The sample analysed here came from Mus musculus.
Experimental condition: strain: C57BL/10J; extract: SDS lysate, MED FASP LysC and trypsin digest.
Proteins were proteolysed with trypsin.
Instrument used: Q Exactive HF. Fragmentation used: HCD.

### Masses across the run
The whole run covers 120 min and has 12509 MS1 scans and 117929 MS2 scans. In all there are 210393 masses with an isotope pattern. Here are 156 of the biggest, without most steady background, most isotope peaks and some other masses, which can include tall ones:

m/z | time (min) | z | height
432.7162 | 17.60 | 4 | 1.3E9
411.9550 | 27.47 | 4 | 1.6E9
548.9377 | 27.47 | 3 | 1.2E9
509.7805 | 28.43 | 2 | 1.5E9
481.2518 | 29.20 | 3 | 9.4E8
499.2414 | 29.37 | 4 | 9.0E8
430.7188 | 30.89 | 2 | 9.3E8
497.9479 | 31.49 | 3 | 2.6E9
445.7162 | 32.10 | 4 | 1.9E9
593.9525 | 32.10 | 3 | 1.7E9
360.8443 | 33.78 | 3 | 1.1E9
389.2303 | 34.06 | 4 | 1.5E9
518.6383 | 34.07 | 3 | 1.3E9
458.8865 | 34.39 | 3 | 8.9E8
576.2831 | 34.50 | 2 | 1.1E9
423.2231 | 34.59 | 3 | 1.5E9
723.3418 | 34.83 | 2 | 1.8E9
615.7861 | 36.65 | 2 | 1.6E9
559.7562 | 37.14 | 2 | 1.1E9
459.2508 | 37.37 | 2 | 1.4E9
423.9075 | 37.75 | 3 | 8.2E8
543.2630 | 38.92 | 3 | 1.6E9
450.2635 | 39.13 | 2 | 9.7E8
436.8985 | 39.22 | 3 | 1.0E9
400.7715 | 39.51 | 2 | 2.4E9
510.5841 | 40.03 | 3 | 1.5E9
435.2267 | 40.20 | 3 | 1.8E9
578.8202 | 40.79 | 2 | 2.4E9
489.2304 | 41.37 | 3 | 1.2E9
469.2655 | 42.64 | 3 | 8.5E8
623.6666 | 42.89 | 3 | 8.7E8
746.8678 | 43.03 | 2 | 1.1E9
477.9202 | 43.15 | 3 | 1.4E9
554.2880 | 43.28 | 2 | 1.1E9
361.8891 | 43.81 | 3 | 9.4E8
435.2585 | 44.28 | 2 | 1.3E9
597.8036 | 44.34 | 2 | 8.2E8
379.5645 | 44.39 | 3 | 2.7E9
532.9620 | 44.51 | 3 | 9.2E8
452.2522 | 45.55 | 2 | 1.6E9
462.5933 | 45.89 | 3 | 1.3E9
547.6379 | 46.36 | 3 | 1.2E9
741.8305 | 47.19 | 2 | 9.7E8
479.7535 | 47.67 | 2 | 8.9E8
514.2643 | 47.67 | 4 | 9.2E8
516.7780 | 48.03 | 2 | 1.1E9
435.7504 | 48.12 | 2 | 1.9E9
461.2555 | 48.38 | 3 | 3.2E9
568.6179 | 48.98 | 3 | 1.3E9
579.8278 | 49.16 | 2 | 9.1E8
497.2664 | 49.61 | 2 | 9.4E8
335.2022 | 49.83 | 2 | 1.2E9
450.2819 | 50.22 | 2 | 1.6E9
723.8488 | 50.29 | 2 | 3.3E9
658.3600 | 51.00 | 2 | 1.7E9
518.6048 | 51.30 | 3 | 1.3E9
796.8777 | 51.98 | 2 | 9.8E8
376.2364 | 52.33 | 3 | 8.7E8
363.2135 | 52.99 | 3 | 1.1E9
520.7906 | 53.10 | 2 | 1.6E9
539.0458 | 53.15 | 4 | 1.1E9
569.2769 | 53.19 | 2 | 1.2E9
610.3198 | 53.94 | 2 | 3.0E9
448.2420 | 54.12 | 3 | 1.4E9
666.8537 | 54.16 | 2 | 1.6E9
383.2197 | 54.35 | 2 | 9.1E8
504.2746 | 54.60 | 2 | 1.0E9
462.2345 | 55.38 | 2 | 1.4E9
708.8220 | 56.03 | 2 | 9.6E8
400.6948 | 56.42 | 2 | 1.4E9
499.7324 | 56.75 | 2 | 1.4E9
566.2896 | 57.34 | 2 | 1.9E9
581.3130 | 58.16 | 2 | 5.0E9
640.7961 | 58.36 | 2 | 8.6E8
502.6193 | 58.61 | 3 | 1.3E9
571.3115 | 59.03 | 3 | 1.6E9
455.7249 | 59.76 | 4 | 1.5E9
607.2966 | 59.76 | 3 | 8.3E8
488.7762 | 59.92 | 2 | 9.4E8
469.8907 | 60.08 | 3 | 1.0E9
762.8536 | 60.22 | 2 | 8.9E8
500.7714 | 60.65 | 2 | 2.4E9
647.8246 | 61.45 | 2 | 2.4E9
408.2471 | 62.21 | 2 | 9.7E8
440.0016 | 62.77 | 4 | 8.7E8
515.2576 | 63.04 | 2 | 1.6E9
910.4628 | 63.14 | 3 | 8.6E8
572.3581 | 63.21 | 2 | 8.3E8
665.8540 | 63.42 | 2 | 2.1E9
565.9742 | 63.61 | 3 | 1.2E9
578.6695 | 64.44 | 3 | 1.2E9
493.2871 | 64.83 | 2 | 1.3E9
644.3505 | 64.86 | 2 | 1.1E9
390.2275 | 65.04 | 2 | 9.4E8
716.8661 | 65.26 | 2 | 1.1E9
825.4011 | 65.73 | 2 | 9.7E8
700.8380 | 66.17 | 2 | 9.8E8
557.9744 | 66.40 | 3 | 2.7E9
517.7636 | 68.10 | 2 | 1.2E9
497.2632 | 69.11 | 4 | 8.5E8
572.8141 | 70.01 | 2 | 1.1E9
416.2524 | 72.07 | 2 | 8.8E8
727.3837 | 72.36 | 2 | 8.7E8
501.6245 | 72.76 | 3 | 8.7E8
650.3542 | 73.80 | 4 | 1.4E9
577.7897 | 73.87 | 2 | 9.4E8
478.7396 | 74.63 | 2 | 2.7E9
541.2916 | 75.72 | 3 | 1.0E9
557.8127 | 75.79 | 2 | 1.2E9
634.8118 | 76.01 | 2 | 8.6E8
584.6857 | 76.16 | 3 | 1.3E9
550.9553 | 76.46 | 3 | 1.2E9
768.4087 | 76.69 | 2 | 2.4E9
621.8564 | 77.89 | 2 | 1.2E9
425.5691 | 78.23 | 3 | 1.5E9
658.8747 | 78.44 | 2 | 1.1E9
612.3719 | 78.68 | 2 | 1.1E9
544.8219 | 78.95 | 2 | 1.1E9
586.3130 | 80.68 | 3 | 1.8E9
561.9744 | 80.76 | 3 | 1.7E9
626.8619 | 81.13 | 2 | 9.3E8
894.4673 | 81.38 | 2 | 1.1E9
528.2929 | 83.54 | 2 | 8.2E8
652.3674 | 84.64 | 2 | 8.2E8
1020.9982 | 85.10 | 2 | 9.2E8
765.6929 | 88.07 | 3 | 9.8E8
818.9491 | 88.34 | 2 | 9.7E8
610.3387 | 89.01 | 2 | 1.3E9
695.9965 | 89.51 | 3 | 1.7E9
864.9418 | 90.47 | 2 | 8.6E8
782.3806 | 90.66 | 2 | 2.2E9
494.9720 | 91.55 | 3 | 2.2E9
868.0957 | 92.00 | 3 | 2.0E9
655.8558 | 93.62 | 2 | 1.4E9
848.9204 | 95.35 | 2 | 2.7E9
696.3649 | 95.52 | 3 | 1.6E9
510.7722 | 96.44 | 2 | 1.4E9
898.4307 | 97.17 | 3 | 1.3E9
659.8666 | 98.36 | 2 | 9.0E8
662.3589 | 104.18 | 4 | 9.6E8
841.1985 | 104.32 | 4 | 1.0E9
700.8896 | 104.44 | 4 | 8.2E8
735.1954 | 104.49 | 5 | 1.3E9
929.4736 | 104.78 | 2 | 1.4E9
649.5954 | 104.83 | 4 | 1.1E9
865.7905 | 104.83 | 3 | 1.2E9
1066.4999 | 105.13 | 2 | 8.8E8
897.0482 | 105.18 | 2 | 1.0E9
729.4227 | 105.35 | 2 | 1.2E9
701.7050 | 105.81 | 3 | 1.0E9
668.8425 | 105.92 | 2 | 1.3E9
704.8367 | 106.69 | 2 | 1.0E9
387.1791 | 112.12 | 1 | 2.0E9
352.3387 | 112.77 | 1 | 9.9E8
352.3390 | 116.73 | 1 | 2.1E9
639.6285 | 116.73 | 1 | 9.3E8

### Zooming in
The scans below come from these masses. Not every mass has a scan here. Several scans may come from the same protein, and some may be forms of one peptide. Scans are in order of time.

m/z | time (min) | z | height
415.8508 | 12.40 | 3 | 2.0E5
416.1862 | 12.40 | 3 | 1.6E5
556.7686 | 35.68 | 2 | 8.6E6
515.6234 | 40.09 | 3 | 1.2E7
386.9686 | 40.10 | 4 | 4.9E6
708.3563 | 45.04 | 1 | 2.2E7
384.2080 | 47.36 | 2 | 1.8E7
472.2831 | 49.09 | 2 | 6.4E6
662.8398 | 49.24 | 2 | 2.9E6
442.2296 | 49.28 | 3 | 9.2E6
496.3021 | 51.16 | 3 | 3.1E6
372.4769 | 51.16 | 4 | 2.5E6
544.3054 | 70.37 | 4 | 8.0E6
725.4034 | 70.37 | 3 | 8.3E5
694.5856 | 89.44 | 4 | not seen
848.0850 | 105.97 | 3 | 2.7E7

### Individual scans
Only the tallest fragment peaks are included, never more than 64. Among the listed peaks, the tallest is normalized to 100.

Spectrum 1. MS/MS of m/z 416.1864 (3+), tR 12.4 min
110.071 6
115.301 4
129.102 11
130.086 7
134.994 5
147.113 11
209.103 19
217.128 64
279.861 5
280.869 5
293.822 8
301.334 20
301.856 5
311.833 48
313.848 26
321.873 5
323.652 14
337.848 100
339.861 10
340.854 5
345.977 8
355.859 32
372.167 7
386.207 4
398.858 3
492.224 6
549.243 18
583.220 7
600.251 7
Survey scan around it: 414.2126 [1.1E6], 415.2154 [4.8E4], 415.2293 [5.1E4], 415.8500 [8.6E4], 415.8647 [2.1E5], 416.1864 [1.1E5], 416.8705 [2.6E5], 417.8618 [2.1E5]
Hits:
  AHYGGNPGGGCGAK as its M+1 isotope: fairly confident, 90%
From: Leucine-rich repeat-containing protein 4B (Lrrc4b, P0C192)
Assignments: 209.103 -> b2; 549.243 -> y7; 323.652 -> y8++; 129.102 -> y1-H2O; 147.113 -> y1; 372.167 -> b3; 130.086 -> y1-NH3; 600.251 -> b6; 492.224 -> y6; 110.071 -> H immonium

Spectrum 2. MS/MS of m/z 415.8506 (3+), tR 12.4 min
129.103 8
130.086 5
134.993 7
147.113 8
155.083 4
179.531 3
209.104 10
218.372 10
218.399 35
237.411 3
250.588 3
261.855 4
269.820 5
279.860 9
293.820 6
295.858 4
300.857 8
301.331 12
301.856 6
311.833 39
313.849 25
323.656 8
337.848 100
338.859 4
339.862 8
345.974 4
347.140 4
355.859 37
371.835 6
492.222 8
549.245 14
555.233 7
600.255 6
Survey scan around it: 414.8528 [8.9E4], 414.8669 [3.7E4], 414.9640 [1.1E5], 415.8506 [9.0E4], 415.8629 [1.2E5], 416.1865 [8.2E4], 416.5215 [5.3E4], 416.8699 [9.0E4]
Hits:
  AHYGGNPGGGCGAK: fairly confident, 90%
From: Leucine-rich repeat-containing protein 4B (Lrrc4b, P0C192)
Assignments: 549.245 -> y7; 209.104 -> b2; 323.656 -> y8++; 147.113 -> y1; 492.222 -> y6; 129.103 -> y1-H2O; 600.255 -> b6; 130.086 -> y1-NH3

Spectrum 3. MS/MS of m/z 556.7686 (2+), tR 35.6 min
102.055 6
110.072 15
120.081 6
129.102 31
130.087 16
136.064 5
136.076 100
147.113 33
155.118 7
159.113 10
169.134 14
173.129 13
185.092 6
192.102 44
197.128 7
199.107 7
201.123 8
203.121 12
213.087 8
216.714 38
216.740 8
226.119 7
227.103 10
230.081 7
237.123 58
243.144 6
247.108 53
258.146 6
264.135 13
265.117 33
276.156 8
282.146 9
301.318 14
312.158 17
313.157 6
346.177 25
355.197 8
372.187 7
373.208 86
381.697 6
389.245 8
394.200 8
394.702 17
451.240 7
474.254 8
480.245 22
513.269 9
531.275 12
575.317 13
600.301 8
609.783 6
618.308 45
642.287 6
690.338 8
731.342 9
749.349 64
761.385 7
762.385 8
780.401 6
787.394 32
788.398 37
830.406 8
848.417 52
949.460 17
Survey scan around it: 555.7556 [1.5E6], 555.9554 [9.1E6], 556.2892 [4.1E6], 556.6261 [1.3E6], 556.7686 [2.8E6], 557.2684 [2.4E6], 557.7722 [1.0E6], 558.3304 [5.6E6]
Hits:
  YTVMSGTPEK: confident, 99%
From: Rap guanine nucleotide exchange factor 4 (Rapgef4, Q9EQZ6) (or a close relative)
Assignments: 136.076 -> Y immonium; 373.208 -> y3; 749.349 -> y7; 237.123 -> a2; 247.108 -> b2-H2O; 848.417 -> y8; 618.308 -> y6; 265.117 -> b2; 147.113 -> y1; 129.102 -> y1-H2O; 346.177 -> b3-H2O; 949.460 -> y9; 130.087 -> y1-NH3; 173.129 -> int TV-CO; 531.275 -> y5; 227.103 -> int PE; 513.269 -> y5-H2O; 731.342 -> y7-H2O; 201.123 -> int TV; 276.156 -> y2; 600.301 -> y6-H2O; 830.406 -> y8-H2O; 355.197 -> y3-H2O; 474.254 -> y4; 199.107 -> int TP; 258.146 -> y2-H2O; 102.055 -> E immonium

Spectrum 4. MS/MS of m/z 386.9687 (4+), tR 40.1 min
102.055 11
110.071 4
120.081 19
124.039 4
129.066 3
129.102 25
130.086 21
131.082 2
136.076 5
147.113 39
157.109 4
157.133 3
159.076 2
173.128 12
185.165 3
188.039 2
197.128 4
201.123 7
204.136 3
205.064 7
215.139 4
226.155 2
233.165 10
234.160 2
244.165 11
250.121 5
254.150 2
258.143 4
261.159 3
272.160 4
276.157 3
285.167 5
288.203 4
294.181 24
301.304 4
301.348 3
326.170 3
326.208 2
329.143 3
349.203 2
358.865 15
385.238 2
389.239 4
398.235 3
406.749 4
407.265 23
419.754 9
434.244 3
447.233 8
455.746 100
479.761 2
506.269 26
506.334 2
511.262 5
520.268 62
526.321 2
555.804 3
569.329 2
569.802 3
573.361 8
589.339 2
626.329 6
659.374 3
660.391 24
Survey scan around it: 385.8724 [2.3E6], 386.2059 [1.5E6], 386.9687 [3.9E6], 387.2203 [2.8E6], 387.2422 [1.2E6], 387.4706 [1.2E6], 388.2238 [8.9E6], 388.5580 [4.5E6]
Hits:
  RQPIRGSDEVLFK: confident, 99%
From: Rap guanine nucleotide exchange factor 4 (Rapgef4, Q9EQZ6)
Assignments: 455.746 -> b8++; 520.268 -> b9++; 147.113 -> y1; 129.102 -> y1-H2O; 294.181 -> y2; 407.265 -> y3; 130.086 -> y1-NH3; 120.081 -> F immonium; 102.055 -> E immonium; 233.165 -> int LF-CO; 447.233 -> b8-NH3++; 626.329 -> int PIRGSD; 285.167 -> b2; 511.262 -> b9-H2O++; 204.136 -> y3++; 569.802 -> b10++; 398.235 -> b7++; 261.159 -> int LF; 506.334 -> y4; 326.208 -> b5++

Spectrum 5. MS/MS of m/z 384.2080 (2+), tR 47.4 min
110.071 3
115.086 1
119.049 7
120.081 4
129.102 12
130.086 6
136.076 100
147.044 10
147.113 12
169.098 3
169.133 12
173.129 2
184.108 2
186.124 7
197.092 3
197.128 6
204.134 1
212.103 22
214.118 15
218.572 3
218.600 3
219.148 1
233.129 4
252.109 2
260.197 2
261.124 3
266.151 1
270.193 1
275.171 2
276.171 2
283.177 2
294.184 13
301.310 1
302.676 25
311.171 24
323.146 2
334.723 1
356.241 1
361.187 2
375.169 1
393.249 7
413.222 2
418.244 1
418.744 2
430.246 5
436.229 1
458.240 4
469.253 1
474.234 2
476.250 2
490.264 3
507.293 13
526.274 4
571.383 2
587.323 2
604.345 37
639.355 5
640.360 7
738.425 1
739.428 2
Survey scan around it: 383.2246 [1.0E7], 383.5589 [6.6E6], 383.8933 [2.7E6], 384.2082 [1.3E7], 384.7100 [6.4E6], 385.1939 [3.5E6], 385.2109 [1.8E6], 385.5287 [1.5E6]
Hits:
  M(ox)LGGVFK: confident, 98%
From: YTH domain-containing protein 1 (Ythdc1, E9Q5K9)
Assignments: 311.171 -> b4-CH4SO; 507.293 -> y5; 294.184 -> y2; 129.102 -> y1-H2O; 147.113 -> y1; 393.249 -> y3; 130.086 -> y1-NH3; 197.128 -> b2-CH4SO; 120.081 -> F immonium; 233.129 -> a2; 490.264 -> y5-NH3; 261.124 -> b2; 276.171 -> y2-H2O; 474.234 -> b5; 375.169 -> b4

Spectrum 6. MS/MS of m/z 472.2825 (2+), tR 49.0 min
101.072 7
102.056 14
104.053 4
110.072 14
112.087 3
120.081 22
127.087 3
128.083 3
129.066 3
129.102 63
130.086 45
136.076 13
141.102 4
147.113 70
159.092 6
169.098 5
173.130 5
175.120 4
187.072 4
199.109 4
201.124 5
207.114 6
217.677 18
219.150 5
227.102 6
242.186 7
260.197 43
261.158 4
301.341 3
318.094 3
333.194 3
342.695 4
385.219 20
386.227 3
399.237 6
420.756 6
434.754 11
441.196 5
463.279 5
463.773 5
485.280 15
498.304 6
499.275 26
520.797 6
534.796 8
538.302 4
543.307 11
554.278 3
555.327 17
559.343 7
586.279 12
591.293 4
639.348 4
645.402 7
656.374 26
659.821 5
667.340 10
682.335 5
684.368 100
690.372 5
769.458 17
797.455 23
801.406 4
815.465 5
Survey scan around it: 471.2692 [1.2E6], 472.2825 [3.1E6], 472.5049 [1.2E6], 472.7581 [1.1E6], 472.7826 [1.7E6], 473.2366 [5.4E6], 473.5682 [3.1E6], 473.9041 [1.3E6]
Hits:
  RLDLGELK: confident, 98%
From: Leucine-rich repeat-containing protein 4B (Lrrc4b, P0C192) (or a close relative)
Assignments: 684.368 -> b6; 147.113 -> y1; 129.102 -> y1-H2O; 130.086 -> y1-NH3; 260.197 -> y2; 656.374 -> a6; 797.455 -> b7; 385.219 -> b3; 555.327 -> b5; 769.458 -> a7; 102.056 -> E immonium; 667.340 -> b6-NH3; 559.343 -> y5; 242.186 -> y2-H2O; 498.304 -> b4; 463.279 -> parent-H2O++; 463.773 -> parent-NH3++; 538.302 -> b5-NH3; 187.072 -> int GE; 112.087 -> R-NH3 immonium

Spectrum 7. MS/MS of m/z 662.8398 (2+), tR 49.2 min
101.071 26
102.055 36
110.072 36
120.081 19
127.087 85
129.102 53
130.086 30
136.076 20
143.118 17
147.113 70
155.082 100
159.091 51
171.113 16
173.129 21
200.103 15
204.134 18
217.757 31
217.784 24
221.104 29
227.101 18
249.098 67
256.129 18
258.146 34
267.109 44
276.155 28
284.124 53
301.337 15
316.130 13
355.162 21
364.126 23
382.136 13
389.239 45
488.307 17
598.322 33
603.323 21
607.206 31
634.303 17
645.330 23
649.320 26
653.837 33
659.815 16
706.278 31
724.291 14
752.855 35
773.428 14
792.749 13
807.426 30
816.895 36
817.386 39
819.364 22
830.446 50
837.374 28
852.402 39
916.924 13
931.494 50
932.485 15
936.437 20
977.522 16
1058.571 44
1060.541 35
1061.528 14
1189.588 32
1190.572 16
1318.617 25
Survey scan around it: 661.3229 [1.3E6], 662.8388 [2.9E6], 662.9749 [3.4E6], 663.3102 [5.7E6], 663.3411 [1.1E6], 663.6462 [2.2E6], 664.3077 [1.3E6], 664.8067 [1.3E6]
Hits:
  EHDQDVLVLEK: confident, 99%
From: Rap guanine nucleotide exchange factor 4 (Rapgef4, Q9EQZ6)
Assignments: 147.113 -> y1; 249.098 -> b2-H2O; 129.102 -> y1-H2O; 389.239 -> y3; 267.109 -> b2; 1058.571 -> y9; 102.055 -> a1; 110.072 -> H immonium; 258.146 -> y2-H2O; 653.837 -> parent-H2O++; 598.322 -> y10++; 706.278 -> b6-H2O; 607.206 -> b5-H2O; 130.086 -> y1-NH3; 276.155 -> y2; 837.374 -> b7; 101.071 -> Q immonium; 364.126 -> b3-H2O; 819.364 -> b7-H2O; 936.437 -> b8; 488.307 -> y4; 724.291 -> b6; 382.136 -> b3

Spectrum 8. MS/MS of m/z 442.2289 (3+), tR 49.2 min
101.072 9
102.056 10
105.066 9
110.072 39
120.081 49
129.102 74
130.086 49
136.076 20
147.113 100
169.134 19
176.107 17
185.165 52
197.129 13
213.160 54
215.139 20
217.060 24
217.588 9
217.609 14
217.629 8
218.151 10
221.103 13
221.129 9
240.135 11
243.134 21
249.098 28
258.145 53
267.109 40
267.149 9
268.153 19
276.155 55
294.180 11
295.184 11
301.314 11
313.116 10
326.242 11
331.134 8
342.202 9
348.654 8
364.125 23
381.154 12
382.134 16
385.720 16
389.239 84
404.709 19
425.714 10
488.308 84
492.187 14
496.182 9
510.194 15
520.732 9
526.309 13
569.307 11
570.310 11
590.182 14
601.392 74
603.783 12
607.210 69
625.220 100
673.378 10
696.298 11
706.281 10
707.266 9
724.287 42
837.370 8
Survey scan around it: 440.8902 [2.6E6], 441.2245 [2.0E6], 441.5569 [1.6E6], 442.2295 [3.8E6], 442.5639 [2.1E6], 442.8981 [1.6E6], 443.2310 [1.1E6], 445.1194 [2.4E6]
Same neutral mass as scan 7, in a different charge state and at about the same time. The peaks in common include that scan's b2, b3, b6, b7, y1, y2, y3 and y4.
Hits:
  EHDQDVLVLEK: confident, 99%
From: Rap guanine nucleotide exchange factor 4 (Rapgef4, Q9EQZ6)
Assignments: 625.220 -> b5; 147.113 -> y1; 389.239 -> y3; 488.308 -> y4; 129.102 -> y1-H2O; 601.392 -> y5; 607.210 -> b5-H2O; 276.155 -> y2; 213.160 -> int VL; 258.145 -> y2-H2O; 185.165 -> int VL-CO; 130.086 -> y1-NH3; 724.287 -> b6; 267.109 -> b2; 110.072 -> H immonium; 249.098 -> b2-H2O; 364.125 -> b3-H2O; 243.134 -> int LE; 215.139 -> int LE-CO; 382.134 -> b3; 510.194 -> b4; 492.187 -> b4-H2O; 381.154 -> int HDQ; 696.298 -> a6; 326.242 -> int LVL; 313.116 -> b5++; 706.281 -> b6-H2O; 102.056 -> a1; 496.182 -> int HDQD; 707.266 -> b6-NH3; 342.202 -> int VLE; 101.072 -> Q immonium; 837.370 -> b7

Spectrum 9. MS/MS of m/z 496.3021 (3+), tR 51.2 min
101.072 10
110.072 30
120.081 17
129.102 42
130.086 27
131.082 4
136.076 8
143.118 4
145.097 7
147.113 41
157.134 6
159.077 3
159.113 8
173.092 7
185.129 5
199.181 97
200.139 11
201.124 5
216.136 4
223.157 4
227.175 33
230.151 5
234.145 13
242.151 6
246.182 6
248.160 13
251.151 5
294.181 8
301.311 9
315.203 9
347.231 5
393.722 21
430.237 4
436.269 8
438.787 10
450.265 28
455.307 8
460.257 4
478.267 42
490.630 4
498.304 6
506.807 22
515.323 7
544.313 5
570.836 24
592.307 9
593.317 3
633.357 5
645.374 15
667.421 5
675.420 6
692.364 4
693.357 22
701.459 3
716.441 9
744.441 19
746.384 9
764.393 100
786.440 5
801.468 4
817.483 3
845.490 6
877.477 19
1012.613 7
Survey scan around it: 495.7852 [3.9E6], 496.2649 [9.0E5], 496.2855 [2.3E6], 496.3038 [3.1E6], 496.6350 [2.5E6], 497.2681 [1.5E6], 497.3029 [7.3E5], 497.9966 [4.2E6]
Hits:
  HLRHLEILQLSK: confident, 99%
From: Leucine-rich repeat-containing protein 4B (Lrrc4b, P0C192)
Assignments: 129.102 -> y1-H2O; 147.113 -> y1; 110.072 -> H immonium; 450.265 -> b7++; 130.086 -> y1-NH3; 570.836 -> b9++; 506.807 -> b8++; 393.722 -> b6++; 234.145 -> y2; 101.072 -> Q immonium; 1012.613 -> b8; 675.420 -> y11++; 347.231 -> y3; 786.440 -> b6; 251.151 -> b2; 544.313 -> b4; 216.136 -> y2-H2O; 223.157 -> a2; 490.630 -> parent-NH3+++; 701.459 -> y6

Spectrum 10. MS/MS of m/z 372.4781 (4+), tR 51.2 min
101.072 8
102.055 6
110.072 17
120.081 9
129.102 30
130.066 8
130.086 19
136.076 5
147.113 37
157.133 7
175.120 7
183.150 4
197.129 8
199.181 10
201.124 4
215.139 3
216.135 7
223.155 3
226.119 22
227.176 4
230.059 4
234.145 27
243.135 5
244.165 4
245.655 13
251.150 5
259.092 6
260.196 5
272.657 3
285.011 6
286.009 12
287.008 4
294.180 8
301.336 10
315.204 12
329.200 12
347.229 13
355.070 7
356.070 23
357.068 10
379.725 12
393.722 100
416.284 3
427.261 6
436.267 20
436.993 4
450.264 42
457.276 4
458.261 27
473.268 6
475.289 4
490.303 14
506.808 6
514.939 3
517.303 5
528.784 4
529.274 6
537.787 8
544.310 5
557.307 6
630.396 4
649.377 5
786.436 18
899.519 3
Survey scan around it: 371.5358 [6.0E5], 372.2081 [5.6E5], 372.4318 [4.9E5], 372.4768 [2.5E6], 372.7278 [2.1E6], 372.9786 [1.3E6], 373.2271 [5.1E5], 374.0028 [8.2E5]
The same neutral mass as scan 9, in a different charge state and at about the same time. Shared peaks include that scan's b4, b6, b6++, b7++, b8++, y1, y2 and y3.
Hits:
  HLRHLEILQLSK: confident, 99%
From: Leucine-rich repeat-containing protein 4B (Lrrc4b, P0C192)
Assignments: 393.722 -> b6++; 450.264 -> b7++; 147.113 -> y1; 129.102 -> y1-H2O; 234.145 -> y2; 458.261 -> y4-NH3; 130.086 -> y1-NH3; 786.436 -> b6; 110.072 -> H immonium; 347.229 -> y3; 329.200 -> b5++; 199.181 -> int IL-CO; 101.072 -> Q immonium; 216.135 -> y2-H2O; 506.808 -> b8++; 102.055 -> E immonium; 544.310 -> b4; 251.150 -> b2; 243.135 -> int LE; 227.176 -> int IL; 201.124 -> int LS; 475.289 -> y4; 457.276 -> y4-H2O; 899.519 -> b7; 223.155 -> a2; 272.657 -> b4++; 215.139 -> int LE-CO

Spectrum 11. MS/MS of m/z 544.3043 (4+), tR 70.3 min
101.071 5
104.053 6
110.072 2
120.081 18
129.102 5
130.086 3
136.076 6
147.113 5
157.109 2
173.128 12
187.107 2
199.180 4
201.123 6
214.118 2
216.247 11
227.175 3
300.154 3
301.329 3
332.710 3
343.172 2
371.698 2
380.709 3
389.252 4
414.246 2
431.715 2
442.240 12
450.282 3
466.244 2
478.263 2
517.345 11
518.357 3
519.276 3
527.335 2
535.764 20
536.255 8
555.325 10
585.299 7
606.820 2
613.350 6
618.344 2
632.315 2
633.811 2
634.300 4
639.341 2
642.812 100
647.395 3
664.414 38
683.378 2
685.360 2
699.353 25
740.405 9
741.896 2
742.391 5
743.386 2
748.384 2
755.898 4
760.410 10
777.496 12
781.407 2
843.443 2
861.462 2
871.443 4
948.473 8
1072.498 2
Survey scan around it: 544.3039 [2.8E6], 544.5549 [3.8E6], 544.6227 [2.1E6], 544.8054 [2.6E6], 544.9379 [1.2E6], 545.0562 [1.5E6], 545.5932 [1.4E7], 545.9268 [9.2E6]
Hits:
  RPLERSSEDVDIIFTRLK: fairly confident, 90%
From: Rap guanine nucleotide exchange factor 4 (Rapgef4, Q9EQZ6)
Assignments: 642.812 -> b11++; 664.414 -> y5; 699.353 -> b12++; 535.764 -> b9++; 120.081 -> F immonium; 777.496 -> y6; 517.345 -> y4; 585.299 -> b10++; 147.113 -> y1; 129.102 -> y1-H2O; 634.300 -> b11-NH3++; 389.252 -> y6++; 755.898 -> b13++; 199.180 -> int II-CO; 871.443 -> b15-NH3++; 332.710 -> y5++; 227.175 -> int II; 130.086 -> y1-NH3; 633.811 -> b11-H2O++

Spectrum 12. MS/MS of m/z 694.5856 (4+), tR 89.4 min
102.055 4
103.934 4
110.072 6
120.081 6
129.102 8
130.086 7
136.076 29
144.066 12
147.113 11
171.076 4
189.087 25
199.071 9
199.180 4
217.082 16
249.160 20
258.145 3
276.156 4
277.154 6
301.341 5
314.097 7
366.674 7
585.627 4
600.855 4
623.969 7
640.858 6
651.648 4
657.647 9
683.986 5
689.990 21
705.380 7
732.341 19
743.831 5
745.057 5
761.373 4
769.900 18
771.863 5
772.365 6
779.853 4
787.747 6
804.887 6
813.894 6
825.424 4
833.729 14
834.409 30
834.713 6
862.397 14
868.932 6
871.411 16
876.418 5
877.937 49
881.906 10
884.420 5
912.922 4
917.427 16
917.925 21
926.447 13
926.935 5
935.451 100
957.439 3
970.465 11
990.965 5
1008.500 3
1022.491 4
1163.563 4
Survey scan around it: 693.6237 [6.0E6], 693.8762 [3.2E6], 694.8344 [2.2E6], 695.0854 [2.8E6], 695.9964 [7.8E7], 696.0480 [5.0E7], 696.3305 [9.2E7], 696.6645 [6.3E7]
Hits:
  YLFYRFLDDEREDAPLPTEEEK: fairly confident, 90%
From: Rap guanine nucleotide exchange factor 4 (Rapgef4, Q9EQZ6)
Assignments: 136.076 -> Y immonium; 917.925 -> b14++ M+1; 249.160 -> a2; 732.341 -> y6; 871.411 -> y21+++; 917.427 -> b14++; 833.729 -> y20+++; 147.113 -> y1; 881.906 -> b13++; 129.102 -> y1-H2O; 366.674 -> y6++; 130.086 -> y1-NH3; 120.081 -> F immonium; 277.154 -> b2; 772.365 -> y13++ M+1; 771.863 -> y13++; 276.156 -> y2; 102.055 -> E immonium; 1022.491 -> b16++; 258.145 -> y2-H2O; 957.439 -> b15-NH3++

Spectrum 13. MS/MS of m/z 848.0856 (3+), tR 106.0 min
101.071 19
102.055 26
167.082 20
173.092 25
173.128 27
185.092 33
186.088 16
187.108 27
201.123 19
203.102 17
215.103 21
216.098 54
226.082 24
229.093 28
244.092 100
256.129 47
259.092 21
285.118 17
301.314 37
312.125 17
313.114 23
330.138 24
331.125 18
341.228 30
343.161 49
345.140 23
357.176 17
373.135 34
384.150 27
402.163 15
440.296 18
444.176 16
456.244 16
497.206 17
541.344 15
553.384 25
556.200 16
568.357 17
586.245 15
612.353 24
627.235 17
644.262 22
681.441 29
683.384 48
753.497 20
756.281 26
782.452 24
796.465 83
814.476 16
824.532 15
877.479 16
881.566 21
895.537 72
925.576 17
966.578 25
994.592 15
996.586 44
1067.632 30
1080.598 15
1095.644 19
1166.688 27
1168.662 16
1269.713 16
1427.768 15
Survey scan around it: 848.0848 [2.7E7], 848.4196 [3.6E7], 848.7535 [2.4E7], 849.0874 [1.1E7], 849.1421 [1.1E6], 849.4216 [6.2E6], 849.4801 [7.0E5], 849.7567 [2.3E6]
Hits: none found

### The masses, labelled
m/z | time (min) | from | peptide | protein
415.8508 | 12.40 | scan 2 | AHYGGNPGGGCGAK | Lrrc4b
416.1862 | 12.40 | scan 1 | AHYGGNPGGGCGAK as its M+1 isotope | Lrrc4b
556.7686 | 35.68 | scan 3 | YTVMSGTPEK | Rapgef4 (or a close relative)
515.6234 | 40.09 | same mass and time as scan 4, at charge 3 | RQPIRGSDEVLFK | Rapgef4
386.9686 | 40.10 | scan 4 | RQPIRGSDEVLFK | Rapgef4
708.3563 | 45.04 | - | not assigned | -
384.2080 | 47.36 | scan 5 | M(ox)LGGVFK | Ythdc1
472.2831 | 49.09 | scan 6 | RLDLGELK | Lrrc4b (or a close relative)
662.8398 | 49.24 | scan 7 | EHDQDVLVLEK | Rapgef4
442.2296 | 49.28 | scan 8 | EHDQDVLVLEK | Rapgef4
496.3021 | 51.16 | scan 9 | HLRHLEILQLSK | Lrrc4b
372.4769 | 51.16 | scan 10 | HLRHLEILQLSK | Lrrc4b
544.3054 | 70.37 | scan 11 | RPLERSSEDVDIIFTRLK | Rapgef4
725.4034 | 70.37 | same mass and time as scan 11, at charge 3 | RPLERSSEDVDIIFTRLK | Rapgef4
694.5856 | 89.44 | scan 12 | YLFYRFLDDEREDAPLPTEEEK | Rapgef4
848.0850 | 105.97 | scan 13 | not assigned | -

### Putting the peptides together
- Scans 1, 2, 6, 9 and 10: 3 peptides of Leucine-rich repeat-containing protein 4B (Lrrc4b, P0C192). These scans cover residues 110-121, 188-195 and 670-683 of its 709 residues. 1 of the peptides could also come from a close relative.
- Scans 3, 4, 7, 8, 11 and 12: 5 peptides of Rap guanine nucleotide exchange factor 4 (Rapgef4, Q9EQZ6). These scans cover residues 22-39, 284-305, 469-479, 498-507 and 661-673 of its 1011 residues. 1 of the peptides could also come from a close relative.